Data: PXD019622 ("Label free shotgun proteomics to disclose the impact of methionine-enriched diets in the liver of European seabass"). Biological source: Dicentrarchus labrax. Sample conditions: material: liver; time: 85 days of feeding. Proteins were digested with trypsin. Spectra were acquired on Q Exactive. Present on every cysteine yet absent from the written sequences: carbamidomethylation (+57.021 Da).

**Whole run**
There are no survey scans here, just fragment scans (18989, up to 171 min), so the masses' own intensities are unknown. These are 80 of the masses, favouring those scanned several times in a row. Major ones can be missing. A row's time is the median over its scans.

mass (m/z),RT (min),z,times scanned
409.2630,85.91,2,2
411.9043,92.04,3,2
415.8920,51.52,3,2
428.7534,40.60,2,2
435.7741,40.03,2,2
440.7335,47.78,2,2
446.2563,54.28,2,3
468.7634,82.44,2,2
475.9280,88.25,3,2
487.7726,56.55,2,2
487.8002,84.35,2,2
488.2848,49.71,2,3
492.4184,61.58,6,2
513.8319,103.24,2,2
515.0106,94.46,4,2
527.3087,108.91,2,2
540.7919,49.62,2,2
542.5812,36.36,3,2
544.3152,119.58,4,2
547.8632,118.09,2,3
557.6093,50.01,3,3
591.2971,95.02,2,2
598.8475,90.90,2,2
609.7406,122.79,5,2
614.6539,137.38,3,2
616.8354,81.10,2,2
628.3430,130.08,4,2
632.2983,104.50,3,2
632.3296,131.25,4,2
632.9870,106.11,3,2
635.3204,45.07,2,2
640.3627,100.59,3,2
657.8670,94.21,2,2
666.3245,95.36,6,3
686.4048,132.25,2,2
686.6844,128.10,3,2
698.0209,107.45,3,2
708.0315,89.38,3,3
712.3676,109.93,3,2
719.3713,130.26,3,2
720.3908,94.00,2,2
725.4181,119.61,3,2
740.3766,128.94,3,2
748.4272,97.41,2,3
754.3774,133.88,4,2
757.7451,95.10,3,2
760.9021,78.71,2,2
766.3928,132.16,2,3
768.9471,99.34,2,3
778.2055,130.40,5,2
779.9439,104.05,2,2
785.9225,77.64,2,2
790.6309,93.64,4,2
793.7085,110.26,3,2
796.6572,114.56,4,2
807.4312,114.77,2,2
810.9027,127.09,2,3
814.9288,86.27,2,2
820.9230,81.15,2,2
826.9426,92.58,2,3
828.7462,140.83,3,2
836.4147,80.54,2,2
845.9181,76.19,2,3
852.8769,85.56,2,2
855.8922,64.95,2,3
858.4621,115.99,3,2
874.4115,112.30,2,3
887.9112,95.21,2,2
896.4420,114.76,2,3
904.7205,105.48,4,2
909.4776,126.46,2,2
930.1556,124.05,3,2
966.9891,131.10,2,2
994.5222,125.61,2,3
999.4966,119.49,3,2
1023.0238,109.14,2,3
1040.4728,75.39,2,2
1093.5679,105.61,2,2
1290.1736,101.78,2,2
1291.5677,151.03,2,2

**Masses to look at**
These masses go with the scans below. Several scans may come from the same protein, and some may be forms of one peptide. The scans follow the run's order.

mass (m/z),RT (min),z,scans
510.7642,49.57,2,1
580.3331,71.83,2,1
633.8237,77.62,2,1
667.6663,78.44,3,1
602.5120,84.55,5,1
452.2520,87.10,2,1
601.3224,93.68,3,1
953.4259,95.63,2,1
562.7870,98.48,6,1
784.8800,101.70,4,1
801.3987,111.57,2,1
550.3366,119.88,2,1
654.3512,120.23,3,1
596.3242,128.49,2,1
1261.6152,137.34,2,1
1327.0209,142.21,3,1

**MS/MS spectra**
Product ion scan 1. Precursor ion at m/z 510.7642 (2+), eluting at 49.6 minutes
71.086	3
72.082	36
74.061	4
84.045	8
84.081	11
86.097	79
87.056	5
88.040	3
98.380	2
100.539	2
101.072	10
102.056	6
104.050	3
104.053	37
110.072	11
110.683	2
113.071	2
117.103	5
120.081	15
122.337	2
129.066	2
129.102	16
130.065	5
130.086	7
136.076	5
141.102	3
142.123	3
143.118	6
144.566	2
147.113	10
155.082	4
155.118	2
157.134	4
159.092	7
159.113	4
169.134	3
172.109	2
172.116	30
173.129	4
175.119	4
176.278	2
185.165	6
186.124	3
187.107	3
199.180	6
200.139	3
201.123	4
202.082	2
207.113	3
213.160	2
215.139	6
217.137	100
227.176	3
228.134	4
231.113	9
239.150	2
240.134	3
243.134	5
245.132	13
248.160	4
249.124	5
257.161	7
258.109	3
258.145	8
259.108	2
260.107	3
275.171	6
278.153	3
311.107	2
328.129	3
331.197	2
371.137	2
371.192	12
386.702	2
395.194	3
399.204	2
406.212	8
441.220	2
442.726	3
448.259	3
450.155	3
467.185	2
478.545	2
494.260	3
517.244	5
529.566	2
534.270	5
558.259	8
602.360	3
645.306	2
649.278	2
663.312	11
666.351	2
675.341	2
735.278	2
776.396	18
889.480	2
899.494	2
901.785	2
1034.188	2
Leading candidate: MILEQMQK - confident
Fragment assignments: y1 = 147.113, y2 = 275.171, y3 = 406.212, y4 = 534.270, y5 = 663.312, y6 = 776.396, y7 = 889.480, b2 = 245.132, y1-18 = 129.102, y1-17 = 130.086, y2-18 = 257.161, y2-17 = 258.145, y4-17 = 517.244, y5-18 = 645.306, a2 = 217.137, internal IL-28 = 199.180, internal LE-28 = 215.139, internal IL = 227.176, internal LE = 243.134, internal EQ = 258.109, internal QM = 260.107, internal LEQ = 371.192, imm. E-18 = 84.045, imm. K-17 = 84.081, imm. L/I = 86.097, imm. Q = 101.072, imm. E = 102.056, imm. M = 104.053

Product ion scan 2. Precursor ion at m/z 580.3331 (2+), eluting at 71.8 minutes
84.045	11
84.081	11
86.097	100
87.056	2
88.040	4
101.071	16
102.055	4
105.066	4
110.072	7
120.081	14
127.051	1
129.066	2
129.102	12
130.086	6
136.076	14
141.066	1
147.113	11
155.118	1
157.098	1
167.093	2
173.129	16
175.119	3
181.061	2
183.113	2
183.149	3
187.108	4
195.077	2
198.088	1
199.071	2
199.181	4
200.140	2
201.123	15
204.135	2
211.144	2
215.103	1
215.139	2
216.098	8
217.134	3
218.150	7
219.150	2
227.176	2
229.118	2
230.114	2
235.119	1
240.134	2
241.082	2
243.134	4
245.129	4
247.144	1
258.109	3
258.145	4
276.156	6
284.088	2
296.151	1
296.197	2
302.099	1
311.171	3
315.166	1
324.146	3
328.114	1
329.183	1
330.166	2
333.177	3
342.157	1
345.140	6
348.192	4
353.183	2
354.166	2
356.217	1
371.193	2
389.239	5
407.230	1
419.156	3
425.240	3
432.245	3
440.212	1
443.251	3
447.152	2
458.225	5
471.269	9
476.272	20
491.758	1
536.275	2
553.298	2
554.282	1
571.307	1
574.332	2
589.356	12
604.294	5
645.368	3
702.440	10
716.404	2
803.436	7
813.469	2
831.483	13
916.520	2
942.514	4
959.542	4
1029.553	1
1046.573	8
Leading candidate: ISQELLSLEK - confident
Fragment assignments: y1 = 147.113, y2 = 276.156, y3 = 389.239, y4 = 476.272, y5 = 589.356, y6 = 702.440, y7 = 831.483, y8 = 959.542, y9 = 1046.573, b2 = 201.123, b3 = 329.183, b4 = 458.225, b5 = 571.307, y1-18 = 129.102, y1-17 = 130.086, y2-18 = 258.145, y7-18 = 813.469, y8-17 = 942.514, y8-18(2+) = 471.269, y9-17 = 1029.553, b2-18 = 183.113, b3-18 = 311.171, b4-18 = 440.212, b5-18 = 553.298, b5-17 = 554.282, a2 = 173.129, internal SQ-18 = 198.088, internal LL-28 = 199.181, internal EL-28 = 215.139, internal SQ = 216.098, internal LL = 227.176, internal QE-28 = 230.114, internal EL = 243.134, internal QE = 258.109, internal SLE = 330.166, internal SQE = 345.140, internal QEL-18 = 353.183, internal ELL = 356.217, internal QEL = 371.193, internal ELLS = 443.251, imm. E-18 = 84.045, imm. K-17 = 84.081, imm. L/I = 86.097, imm. Q = 101.071, imm. E = 102.055

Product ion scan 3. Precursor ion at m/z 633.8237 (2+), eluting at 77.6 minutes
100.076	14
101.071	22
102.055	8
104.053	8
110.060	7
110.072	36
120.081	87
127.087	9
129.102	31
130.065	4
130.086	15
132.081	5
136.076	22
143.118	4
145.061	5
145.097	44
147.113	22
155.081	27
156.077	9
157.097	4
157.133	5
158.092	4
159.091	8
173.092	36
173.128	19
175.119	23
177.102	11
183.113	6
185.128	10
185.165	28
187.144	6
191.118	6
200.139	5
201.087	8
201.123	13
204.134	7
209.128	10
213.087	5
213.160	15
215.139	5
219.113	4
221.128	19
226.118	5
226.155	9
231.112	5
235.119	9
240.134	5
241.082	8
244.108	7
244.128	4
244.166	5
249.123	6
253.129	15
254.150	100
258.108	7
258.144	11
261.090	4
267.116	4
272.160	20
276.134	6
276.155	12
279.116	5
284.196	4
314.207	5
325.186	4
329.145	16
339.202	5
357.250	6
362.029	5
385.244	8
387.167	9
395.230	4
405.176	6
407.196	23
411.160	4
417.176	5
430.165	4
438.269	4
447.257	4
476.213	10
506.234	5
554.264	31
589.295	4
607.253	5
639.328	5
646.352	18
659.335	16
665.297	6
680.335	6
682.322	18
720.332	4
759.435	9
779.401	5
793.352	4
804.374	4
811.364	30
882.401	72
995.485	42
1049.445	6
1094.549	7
Leading candidate: ATVLAEQFMEK - confident
Fragment assignments: y1 = 147.113, y2 = 276.155, y3 = 407.196, y4 = 554.264, y5 = 682.322, y6 = 811.364, y7 = 882.401, y8 = 995.485, y9 = 1094.549, b2 = 173.092, b3 = 272.160, b4 = 385.244, y1-18 = 129.102, y1-17 = 130.086, y2-18 = 258.144, y5-17 = 665.297, y6-18 = 793.352, y10-18(2+) = 589.295, b2-18 = 155.081, b3-18 = 254.150, b5-18 = 438.269, a2 = 145.097, a3 = 244.166, a4 = 357.250, internal LA-28 = 157.133, internal TV-28 = 173.128, internal TV-18 = 183.113, internal LA = 185.128, internal VL-28 = 185.165, internal AE = 201.087, internal TV = 201.123, internal VL = 213.160, internal EQ = 258.108, internal ME = 261.090, internal QF = 276.134, internal FM = 279.116, internal VLA = 284.196, internal TVL = 314.207, internal AEQ = 329.145, internal EQF-18 = 387.167, internal EQF = 405.176, internal AEQF = 476.213, imm. Q = 101.071, imm. E = 102.055, imm. M = 104.053, imm. F = 120.081

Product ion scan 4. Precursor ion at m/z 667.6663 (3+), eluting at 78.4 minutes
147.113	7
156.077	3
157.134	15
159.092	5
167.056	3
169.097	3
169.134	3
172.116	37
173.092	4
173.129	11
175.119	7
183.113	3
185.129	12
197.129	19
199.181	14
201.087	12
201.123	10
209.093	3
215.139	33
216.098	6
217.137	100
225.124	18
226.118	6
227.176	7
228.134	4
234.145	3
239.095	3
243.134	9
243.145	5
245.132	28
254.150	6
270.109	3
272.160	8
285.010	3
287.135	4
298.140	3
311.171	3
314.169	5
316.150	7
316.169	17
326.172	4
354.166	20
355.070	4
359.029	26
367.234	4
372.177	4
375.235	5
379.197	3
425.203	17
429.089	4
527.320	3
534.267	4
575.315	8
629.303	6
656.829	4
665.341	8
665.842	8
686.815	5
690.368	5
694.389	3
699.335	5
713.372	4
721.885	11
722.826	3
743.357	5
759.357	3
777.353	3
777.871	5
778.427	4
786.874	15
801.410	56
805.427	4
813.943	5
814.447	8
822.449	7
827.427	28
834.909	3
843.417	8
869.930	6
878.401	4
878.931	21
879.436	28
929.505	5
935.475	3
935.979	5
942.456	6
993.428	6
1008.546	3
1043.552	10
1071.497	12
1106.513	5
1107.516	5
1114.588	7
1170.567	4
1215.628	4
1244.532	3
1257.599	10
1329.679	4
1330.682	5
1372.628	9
Leading candidate: MIALSIDSVEDHRNWSK - confident
Fragment assignments: y1 = 147.113, y2 = 234.145, y4 = 534.267, y5 = 690.368, y6 = 827.427, y7 = 942.456, y8 = 1071.497, y9 = 1170.567, y10 = 1257.599, y10(2+) = 629.303, y11 = 1372.628, y11(2+) = 686.815, y12(2+) = 743.357, y13(2+) = 786.874, y14(2+) = 843.417, y15(2+) = 878.931, y16(2+) = 935.475, b2 = 245.132, b3 = 316.169, y13-18(2+) = 777.871, y14-17(2+) = 834.909, y15-18(2+) = 869.930, a2 = 217.137, internal ALS-18 = 254.150, internal ALS = 272.160, internal SID-18 = 298.140, internal SID = 316.150, imm. W = 159.092, y15(2+) isotope = 879.436, y16(2+) isotope = 935.979
Likely also present: ELEALLNTANKPEAEISR (3+), giving y1 = 175.119, b2 = 243.134, b3 = 372.177, y3 = 375.235, y5 = 575.315, y7 = 801.410, y8 = 929.505, y9 = 1043.552, y10 = 1114.588, y11 = 1215.628, y12 = 1329.679

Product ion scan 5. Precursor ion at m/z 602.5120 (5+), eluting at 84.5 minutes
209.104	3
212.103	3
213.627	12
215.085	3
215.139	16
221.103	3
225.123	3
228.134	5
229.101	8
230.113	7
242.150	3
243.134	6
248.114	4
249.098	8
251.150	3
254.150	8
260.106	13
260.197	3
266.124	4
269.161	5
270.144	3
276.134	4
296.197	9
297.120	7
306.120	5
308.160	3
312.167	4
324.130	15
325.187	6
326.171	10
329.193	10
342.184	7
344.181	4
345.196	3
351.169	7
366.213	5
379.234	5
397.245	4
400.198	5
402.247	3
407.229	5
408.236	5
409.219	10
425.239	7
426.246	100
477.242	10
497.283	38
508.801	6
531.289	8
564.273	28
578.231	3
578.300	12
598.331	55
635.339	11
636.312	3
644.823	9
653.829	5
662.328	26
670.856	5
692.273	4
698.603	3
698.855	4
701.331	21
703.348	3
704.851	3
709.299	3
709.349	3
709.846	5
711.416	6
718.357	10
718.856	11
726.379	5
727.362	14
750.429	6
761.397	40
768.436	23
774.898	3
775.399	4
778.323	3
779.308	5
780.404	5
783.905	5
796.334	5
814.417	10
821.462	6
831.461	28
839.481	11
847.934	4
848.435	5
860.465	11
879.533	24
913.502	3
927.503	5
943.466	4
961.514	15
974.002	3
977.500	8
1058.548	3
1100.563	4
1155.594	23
Leading candidate: no peptide assigned

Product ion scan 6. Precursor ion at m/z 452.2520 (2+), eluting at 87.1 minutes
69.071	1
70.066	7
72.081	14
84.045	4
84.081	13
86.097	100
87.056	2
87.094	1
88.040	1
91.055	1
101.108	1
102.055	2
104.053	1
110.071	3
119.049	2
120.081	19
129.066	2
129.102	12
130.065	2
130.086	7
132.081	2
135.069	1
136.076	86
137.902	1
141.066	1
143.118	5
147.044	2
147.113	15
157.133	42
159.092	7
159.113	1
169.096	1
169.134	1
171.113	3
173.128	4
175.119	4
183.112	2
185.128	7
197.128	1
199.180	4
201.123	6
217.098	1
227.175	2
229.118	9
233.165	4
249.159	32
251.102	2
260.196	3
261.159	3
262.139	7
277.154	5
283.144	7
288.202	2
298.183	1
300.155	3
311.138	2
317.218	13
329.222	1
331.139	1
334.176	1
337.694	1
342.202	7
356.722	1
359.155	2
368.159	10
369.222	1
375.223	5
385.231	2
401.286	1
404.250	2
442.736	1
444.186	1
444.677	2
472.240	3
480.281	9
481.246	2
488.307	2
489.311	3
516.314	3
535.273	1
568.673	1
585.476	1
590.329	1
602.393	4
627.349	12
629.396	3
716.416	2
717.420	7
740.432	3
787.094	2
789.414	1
Leading candidate: YLFYGLK - confident
Fragment assignments: y1 = 147.113, y2 = 260.196, y3 = 317.218, y4 = 480.281, y5 = 627.349, y6 = 740.432, b2 = 277.154, y1-18 = 129.102, y1-17 = 130.086, a2 = 249.159, internal GL-28 = 143.118, internal GL = 171.113, internal LF-28 = 233.165, internal LF = 261.159, internal FY-28 = 283.144, internal FY = 311.138, internal YGL = 334.176, internal FYG = 368.159, internal LFYG = 481.246, imm. K-17 = 84.081, imm. L/I = 86.097, imm. K = 101.108, imm. F = 120.081, imm. Y = 136.076

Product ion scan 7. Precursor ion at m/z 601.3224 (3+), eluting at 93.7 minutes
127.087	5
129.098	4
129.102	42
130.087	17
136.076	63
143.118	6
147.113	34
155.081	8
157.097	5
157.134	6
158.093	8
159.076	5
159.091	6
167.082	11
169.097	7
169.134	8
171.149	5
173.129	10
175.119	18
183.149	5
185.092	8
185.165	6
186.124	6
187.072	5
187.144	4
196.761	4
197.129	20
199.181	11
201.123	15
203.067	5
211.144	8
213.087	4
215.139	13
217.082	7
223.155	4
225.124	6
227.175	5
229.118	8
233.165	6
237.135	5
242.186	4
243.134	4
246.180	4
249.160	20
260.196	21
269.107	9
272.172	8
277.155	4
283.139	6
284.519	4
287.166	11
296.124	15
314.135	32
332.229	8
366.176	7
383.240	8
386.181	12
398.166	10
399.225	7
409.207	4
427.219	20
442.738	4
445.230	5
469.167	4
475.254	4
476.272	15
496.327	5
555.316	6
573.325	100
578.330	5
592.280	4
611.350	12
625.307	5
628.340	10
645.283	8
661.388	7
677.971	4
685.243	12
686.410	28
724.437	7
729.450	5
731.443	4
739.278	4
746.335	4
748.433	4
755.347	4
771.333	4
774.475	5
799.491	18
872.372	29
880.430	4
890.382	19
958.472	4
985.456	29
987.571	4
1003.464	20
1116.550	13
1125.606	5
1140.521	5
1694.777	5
Leading candidate: TFHMQTGSLLLPSEIK - confident
Fragment assignments: y1 = 147.113, y2 = 260.196, y4 = 476.272, y5 = 573.325, y5(2+) = 287.166, y6 = 686.410, y7 = 799.491, b3 = 386.181, b5 = 645.283, b6 = 746.335, b8 = 890.382, b9 = 1003.464, b10 = 1116.550, y1-18 = 129.102, y1-17 = 130.087, y2-18 = 242.186, y5-18 = 555.316, b8-18 = 872.372, b9-18 = 985.456, internal PSE-18 = 296.124, internal PSE = 314.135, internal LPSE = 427.219

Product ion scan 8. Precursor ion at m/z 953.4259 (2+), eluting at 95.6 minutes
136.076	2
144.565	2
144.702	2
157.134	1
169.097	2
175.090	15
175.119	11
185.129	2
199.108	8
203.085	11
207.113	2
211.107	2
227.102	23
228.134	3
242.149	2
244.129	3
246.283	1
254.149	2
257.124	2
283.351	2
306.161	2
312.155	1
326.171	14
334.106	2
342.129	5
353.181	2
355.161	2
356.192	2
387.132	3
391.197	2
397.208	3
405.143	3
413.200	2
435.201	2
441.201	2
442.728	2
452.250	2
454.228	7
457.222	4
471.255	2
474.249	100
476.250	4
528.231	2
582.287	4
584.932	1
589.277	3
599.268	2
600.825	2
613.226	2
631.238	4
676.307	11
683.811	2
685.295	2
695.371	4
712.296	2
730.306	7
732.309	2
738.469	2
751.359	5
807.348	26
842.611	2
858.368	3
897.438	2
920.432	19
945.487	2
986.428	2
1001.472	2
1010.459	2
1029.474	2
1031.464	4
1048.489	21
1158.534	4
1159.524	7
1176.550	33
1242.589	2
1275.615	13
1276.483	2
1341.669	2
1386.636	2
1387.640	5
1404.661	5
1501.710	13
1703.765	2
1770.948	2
Leading candidate: AMSDPEVQQIMSDPAMR - confident
Fragment assignments: y1 = 175.119, y2 = 306.161, y4 = 474.249, y5 = 589.277, y6 = 676.307, y7 = 807.348, y8 = 920.432, y9 = 1048.489, y10 = 1176.550, y11 = 1275.615, y12 = 1404.661, y13 = 1501.710, y13(2+) = 751.359, y15 = 1703.765, b2 = 203.085, b4 = 405.143, b6 = 631.238, b7 = 730.306, b8 = 858.368, b9 = 986.428, y4-17 = 457.222, y9-17 = 1031.464, y10-18 = 1158.534, y10-17 = 1159.524, y12-18 = 1386.636, y12-17 = 1387.640, b4-18 = 387.132, b6-18 = 613.226, b7-18 = 712.296, a2 = 175.090, internal PA = 169.097, internal PE-28 = 199.108, internal PE = 227.102, internal VQ = 228.134, internal QI = 242.149, internal QQ = 257.124, internal PEV = 326.171, internal MSD = 334.106, internal DPE = 342.129, internal VQQ = 356.192, internal DPEV = 441.201, internal PEVQ = 454.228, internal PEVQQ = 582.287, internal PEVQQI = 695.371

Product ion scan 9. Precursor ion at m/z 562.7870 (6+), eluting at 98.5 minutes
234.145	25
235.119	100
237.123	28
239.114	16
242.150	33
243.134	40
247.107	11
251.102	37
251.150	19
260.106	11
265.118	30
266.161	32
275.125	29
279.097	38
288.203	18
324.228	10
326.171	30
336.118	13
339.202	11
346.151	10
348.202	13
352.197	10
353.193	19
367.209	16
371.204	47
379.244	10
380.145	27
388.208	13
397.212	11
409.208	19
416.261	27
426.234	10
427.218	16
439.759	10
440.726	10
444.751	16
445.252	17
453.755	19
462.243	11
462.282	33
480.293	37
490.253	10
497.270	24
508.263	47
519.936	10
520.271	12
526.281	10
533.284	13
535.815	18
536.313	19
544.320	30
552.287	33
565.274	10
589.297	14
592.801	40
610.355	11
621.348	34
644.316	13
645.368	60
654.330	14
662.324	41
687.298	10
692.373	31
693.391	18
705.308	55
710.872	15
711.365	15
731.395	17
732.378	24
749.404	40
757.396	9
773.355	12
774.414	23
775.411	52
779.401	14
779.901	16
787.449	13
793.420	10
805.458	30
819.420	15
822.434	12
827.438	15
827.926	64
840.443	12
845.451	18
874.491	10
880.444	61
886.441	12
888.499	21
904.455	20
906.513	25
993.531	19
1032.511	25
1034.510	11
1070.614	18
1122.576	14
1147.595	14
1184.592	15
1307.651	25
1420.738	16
Leading candidate: KHTLPDLTYDYGALEPHINAEIMQLHHSK - confident
Fragment assignments: y2 = 234.145, y3 = 371.204, y4 = 508.263, y5 = 621.348, y6 = 749.404, y7 = 880.444, y7(2+) = 440.726, y8 = 993.531, y8(2+) = 497.270, y9 = 1122.576, y11 = 1307.651, y11(2+) = 654.330, y12 = 1420.738, y12(2+) = 710.872, y13(2+) = 779.401, y13(3+) = 519.936, y14(2+) = 827.926, y14(3+) = 552.287, b2 = 266.161, b3 = 367.209, b4 = 480.293, b6 = 692.373, b7 = 805.458, b8 = 906.513, b8(2+) = 453.755, b10 = 1184.592, b10(2+) = 592.801, y3-18 = 353.193, y4-18 = 490.253, y6-18 = 731.395, y6-17 = 732.378, y14-17(2+) = 819.420, b4-18 = 462.282, b7-18 = 787.449, b8-18 = 888.499, b8-18(2+) = 444.751, b9-18(2+) = 526.281, internal PH = 235.119, internal TY-28 = 237.123, internal HT = 239.114, internal QL = 242.150, internal LE = 243.134, internal TY-18 = 247.107, internal YD-28 = 251.102, internal HI = 251.150, internal MQ = 260.106, internal TY = 265.118, internal HH = 275.125, internal YD = 279.097, internal LPD = 326.171, internal DYG = 336.118, internal PHI = 348.202, internal HTL = 352.197, internal TYD = 380.145, internal LHH = 388.208, internal TLPD = 427.218, internal PHIN = 462.243, internal PHINA = 533.284, internal PHINAE = 662.324, internal PDLTYD = 705.308, b8-18(2+) isotope = 445.252, y13(3+) isotope = 520.271, y13(2+) isotope = 779.901

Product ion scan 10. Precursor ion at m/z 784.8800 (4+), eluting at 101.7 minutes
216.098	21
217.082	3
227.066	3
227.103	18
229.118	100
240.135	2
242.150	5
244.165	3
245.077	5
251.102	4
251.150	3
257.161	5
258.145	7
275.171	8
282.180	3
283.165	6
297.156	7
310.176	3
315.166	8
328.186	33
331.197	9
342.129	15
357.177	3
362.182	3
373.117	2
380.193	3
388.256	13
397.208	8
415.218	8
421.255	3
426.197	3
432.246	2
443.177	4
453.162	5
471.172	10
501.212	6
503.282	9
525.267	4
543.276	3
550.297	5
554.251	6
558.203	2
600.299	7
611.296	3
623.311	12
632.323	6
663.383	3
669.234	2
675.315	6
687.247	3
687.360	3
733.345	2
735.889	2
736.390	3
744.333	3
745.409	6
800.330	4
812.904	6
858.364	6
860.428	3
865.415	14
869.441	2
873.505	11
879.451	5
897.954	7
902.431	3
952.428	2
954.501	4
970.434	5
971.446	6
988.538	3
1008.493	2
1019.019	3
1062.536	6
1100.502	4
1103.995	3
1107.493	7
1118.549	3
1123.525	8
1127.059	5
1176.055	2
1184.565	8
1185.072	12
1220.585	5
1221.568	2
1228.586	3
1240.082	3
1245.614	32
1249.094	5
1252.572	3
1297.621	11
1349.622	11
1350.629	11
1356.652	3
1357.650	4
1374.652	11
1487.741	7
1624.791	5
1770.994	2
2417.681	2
Leading candidate: DIVSQPEDESELGLHLEPCDKLEDLQK - confident
Fragment assignments: y2 = 275.171, y3 = 388.256, y4 = 503.282, y5 = 632.323, y6 = 745.409, y7 = 873.505, y8 = 988.538, y10 = 1245.614, y10(2+) = 623.311, y11 = 1374.652, y12 = 1487.741, y13 = 1624.791, y13(2+) = 812.904, y14(2+) = 869.441, y15(2+) = 897.954, y16(2+) = 954.501, y17(2+) = 1019.019, y18(2+) = 1062.536, y19(2+) = 1127.059, y20(2+) = 1184.565, y21(2+) = 1249.094, y22(2+) = 1297.621, y22(3+) = 865.415, b2 = 229.118, b3 = 328.186, b4 = 415.218, b5 = 543.276, y2-18 = 257.161, y2-17 = 258.145, y10-17 = 1228.586, y11-18 = 1356.652, y19-17(2+) = 1118.549, y20-17(2+) = 1176.055, y21-18(2+) = 1240.082, b3-18 = 310.176, b4-18 = 397.208, b5-18 = 525.267, internal SQ = 216.098, internal ES = 217.082, internal ED-18 = 227.066, internal PE = 227.103, internal LQ = 242.150, internal ED = 245.077, internal LH = 251.150, internal VSQ-18 = 297.156, internal VSQ = 315.166, internal PED = 342.129, internal DLQ = 357.177, internal HLE-18 = 362.182, internal PCD = 373.117, internal HLE = 380.193, internal LGLH = 421.255, internal PEDE = 471.172, internal PCDK = 501.212, internal PEDES = 558.203, internal PEDESE = 687.247, y20(2+) isotope = 1185.072, y11-18 isotope = 1357.650

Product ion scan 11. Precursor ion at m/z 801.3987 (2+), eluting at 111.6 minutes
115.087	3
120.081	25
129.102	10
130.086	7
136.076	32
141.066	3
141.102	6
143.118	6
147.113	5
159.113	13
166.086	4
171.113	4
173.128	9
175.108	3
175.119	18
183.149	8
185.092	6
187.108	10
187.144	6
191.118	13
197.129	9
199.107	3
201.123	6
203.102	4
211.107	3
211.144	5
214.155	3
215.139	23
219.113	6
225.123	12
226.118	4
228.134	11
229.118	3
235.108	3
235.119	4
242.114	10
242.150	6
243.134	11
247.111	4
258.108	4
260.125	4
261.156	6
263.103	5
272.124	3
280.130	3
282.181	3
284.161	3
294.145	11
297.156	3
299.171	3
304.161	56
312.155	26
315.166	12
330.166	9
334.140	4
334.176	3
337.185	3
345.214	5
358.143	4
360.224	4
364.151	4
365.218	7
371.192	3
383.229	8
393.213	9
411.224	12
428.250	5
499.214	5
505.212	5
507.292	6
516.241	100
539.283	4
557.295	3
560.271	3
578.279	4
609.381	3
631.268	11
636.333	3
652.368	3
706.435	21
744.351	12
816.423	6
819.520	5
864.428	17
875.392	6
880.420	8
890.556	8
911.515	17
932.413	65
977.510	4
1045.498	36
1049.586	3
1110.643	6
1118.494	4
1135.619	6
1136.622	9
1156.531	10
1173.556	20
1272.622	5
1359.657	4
Leading candidate: ELSVQLGMLDPDER - confident
Fragment assignments: y1 = 175.119, y2 = 304.161, y4 = 516.241, y5 = 631.268, y6 = 744.351, y7 = 875.392, y8 = 932.413, y9 = 1045.498, y10 = 1173.556, y11 = 1272.622, y12 = 1359.657, b2 = 243.134, b3 = 330.166, b5 = 557.295, y4-17 = 499.214, y10-17 = 1156.531, y10-18(2+) = 578.279, b2-18 = 225.123, b3-18 = 312.155, b4-18 = 411.224, b5-18 = 539.283, b6-18 = 652.368, a2 = 215.139, internal LG-28 = 143.118, internal SV-28 = 159.113, internal LG = 171.113, internal LS-28 = 173.128, internal SV = 187.108, internal LS = 201.123, internal QL-28 = 214.155, internal VQ = 228.134, internal LD = 229.118, internal QL = 242.150, internal SVQ-18 = 297.156, internal QLG = 299.171, internal SVQ = 315.166, internal LSVQ = 428.250

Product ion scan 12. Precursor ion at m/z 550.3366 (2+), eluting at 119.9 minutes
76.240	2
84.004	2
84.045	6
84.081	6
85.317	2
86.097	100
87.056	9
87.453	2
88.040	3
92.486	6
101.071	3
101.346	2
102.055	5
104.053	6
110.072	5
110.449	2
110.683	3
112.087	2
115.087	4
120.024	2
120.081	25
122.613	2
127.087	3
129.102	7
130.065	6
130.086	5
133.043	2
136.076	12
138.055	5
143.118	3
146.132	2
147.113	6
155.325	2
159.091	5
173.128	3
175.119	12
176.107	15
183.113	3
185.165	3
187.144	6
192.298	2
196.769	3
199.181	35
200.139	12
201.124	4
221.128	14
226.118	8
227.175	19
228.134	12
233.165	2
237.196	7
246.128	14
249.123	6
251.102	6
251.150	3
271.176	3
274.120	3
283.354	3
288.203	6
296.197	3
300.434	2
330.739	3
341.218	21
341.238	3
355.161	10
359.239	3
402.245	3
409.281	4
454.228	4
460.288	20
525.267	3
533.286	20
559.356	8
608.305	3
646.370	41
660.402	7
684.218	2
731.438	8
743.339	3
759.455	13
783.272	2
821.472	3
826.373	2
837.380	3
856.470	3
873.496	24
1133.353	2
Leading candidate: LLNILMNLR - confident
Fragment assignments: y1 = 175.119, y2 = 288.203, y3 = 402.245, y4 = 533.286, y5 = 646.370, y6 = 759.455, y7 = 873.496, b2 = 227.175, b3 = 341.218, y2-17 = 271.176, y7-17 = 856.470, a2 = 199.181, internal LN-28 = 200.139, internal LN = 228.134, imm. L/I = 86.097, imm. N = 87.056, imm. M = 104.053, imm. R-17 = 112.087

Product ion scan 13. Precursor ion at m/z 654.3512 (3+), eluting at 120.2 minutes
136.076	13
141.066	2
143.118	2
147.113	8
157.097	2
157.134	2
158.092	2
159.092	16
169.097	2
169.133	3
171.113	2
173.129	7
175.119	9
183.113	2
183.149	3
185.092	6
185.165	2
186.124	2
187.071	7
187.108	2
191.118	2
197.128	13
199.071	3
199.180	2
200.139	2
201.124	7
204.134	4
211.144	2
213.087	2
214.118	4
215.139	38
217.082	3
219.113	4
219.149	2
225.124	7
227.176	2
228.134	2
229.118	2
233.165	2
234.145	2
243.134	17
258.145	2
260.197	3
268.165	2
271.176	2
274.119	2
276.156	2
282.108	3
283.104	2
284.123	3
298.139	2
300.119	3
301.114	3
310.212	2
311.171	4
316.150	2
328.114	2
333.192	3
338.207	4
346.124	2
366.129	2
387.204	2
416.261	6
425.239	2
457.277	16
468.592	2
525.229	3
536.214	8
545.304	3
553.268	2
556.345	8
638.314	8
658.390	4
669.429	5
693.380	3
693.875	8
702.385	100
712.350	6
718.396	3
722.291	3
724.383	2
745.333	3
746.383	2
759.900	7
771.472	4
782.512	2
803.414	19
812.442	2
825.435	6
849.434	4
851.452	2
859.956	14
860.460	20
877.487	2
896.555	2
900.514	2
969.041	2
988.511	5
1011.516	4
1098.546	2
Leading candidate: ELLSDPSYRELLEQLR - confident
Fragment assignments: y1 = 175.119, y3 = 416.261, y4 = 545.304, y5 = 658.390, y6 = 771.472, y7 = 900.514, y11(2+) = 702.385, y12(2+) = 759.900, y13(2+) = 803.414, y14(2+) = 859.956, b2 = 243.134, y1-17 = 158.092, y2-17 = 271.176, y11-18(2+) = 693.380, y11-17(2+) = 693.875, y14-17(2+) = 851.452, b2-18 = 225.124, b3-18 = 338.207, b4-18 = 425.239, a2 = 215.139, internal PS-28 = 157.097, internal LS-28 = 173.129, internal LS-18 = 183.113, internal PS = 185.092, internal LL-28 = 199.180, internal LS = 201.124, internal DP = 213.087, internal LL = 227.176, internal SDP-18 = 282.108, internal LSD-18 = 298.139, internal SDP = 300.119, internal LSD = 316.150, internal PSYREL = 746.383, imm. Y = 136.076, y14(2+) isotope = 860.460

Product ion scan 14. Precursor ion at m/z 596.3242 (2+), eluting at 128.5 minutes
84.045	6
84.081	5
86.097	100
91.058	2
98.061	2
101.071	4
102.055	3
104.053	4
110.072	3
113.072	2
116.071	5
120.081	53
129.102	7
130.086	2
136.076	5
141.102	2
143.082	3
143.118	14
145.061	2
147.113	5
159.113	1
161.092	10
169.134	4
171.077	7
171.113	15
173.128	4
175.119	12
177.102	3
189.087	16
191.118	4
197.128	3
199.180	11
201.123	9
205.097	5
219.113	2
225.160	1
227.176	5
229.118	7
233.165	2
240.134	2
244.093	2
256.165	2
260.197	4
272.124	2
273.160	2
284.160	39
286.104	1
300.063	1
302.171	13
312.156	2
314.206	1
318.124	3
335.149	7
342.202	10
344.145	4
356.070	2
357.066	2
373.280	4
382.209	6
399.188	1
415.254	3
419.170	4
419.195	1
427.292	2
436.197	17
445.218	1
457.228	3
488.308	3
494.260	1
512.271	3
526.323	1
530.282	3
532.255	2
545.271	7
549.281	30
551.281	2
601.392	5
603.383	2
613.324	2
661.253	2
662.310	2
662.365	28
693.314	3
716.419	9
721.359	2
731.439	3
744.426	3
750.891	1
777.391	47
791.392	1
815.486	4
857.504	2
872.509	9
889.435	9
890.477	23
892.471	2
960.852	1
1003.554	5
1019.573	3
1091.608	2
Leading candidate: TSLLDIITCR - confident
Fragment assignments: y1 = 175.119, y2 = 335.149, y3 = 436.197, y4 = 549.281, y5 = 662.365, y6 = 777.391, y7 = 890.477, y8 = 1003.554, b2 = 189.087, b3 = 302.171, b4 = 415.254, b5 = 530.282, b8 = 857.504, y2-17 = 318.124, y3-17 = 419.170, y4-17 = 532.255, b2-18 = 171.077, b3-18 = 284.160, b5-18 = 512.271, a2 = 161.092, internal SL-28 = 173.128, internal LL-28 = 199.180, internal SL = 201.123, internal LL = 227.176, internal LD = 229.118, internal SLL = 314.206, internal LLD = 342.202, imm. L/I = 86.097

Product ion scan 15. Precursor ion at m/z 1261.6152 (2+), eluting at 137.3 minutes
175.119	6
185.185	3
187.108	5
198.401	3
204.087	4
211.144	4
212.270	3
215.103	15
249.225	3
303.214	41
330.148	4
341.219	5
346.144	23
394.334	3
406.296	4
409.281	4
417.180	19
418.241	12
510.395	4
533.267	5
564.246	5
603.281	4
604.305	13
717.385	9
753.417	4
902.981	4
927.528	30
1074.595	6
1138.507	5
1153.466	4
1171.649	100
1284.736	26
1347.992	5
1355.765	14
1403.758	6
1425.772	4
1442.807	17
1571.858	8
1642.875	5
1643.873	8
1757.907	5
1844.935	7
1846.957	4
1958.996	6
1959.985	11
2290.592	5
Leading candidate: DVMAFNSDAESALPFPIIADDKR - confident
Fragment assignments: y1 = 175.119, y2 = 303.214, y3 = 418.241, y4 = 533.267, y5 = 604.305, y6 = 717.385, y8 = 927.528, y9 = 1074.595, y10 = 1171.649, y11 = 1284.736, y12 = 1355.765, y13 = 1442.807, y14 = 1571.858, y15 = 1642.875, y16 = 1757.907, y17 = 1844.935, y18 = 1958.996, b2 = 215.103, b3 = 346.144, b4 = 417.180, b5 = 564.246, y13-17 = 1425.772, a2 = 187.108, internal LP = 211.144, y15 isotope = 1643.873, y18 isotope = 1959.985

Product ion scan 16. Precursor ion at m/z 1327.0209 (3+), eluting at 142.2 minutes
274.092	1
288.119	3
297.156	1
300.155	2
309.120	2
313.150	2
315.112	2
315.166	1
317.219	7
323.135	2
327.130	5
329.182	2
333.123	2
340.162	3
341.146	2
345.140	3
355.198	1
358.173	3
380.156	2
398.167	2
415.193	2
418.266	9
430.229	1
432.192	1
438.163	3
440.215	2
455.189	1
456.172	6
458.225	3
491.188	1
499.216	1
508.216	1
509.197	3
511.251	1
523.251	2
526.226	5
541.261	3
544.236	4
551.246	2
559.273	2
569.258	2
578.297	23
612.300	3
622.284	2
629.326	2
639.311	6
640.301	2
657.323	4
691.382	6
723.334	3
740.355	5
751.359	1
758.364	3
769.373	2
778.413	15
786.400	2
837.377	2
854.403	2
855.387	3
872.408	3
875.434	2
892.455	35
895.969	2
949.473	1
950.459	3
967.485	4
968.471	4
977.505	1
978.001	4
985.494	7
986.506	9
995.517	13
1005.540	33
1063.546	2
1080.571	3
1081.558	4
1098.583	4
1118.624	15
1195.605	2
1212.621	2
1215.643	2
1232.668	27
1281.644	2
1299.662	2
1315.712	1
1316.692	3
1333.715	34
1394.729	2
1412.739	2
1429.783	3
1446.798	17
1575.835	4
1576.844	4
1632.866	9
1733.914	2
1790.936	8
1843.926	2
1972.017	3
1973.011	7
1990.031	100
Leading candidate: no peptide assigned

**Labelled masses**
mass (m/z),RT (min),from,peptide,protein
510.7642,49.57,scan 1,MILEQMQK,stip1
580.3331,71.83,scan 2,ISQELLSLEK,Peroxiredoxin-like 2A (E6ZHX8)
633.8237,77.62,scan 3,ATVLAEQFMEK,abcg8
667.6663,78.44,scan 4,MIALSIDSVEDHRNWSK,prdx6
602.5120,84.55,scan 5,unknown,-
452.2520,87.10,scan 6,YLFYGLK,dap3
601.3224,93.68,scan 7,TFHMQTGSLLLPSEIK,XRCC6
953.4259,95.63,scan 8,AMSDPEVQQIMSDPAMR,stip1
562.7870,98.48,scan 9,KHTLPDLTYDYGALEPHINAEIMQLHHSK,sod2
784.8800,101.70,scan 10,DIVSQPEDESELGLHLEPCDKLEDLQK,XRCC6
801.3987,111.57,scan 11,ELSVQLGMLDPDER,prdx6
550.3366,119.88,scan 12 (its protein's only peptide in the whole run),LLNILMNLR,chd1l (rests on one peptide)
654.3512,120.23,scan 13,ELLSDPSYRELLEQLR,stip1
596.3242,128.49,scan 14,TSLLDIITCR,abcg8
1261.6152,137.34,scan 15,DVMAFNSDAESALPFPIIADDKR,prdx6
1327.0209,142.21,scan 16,unknown,-

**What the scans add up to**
- Scans 1, 8 and 13: 3 peptides of Stress-induced-phosphoprotein 1 (stip1, A0A8C4I188). These scans cover residues 169-184 and 512-536 of its 566 residues.
- Scans 3 and 14: 2 peptides of ATP-binding cassette sub-family G member 8 (abcg8, A0A8C4IBD8). These scans cover residues 109-118 and 339-349 of its 675 residues.
- Scans 4, 11 and 15: 3 peptides of Peroxiredoxin-6 (prdx6, A0A8P4KPD6). These scans cover residues 67-120 of its 221 residues.
- Scans 7 and 10: 2 peptides of DNA helicase (XRCC6, E6ZGL6). These scans cover residues 230-256 and 314-329 of its 624 residues.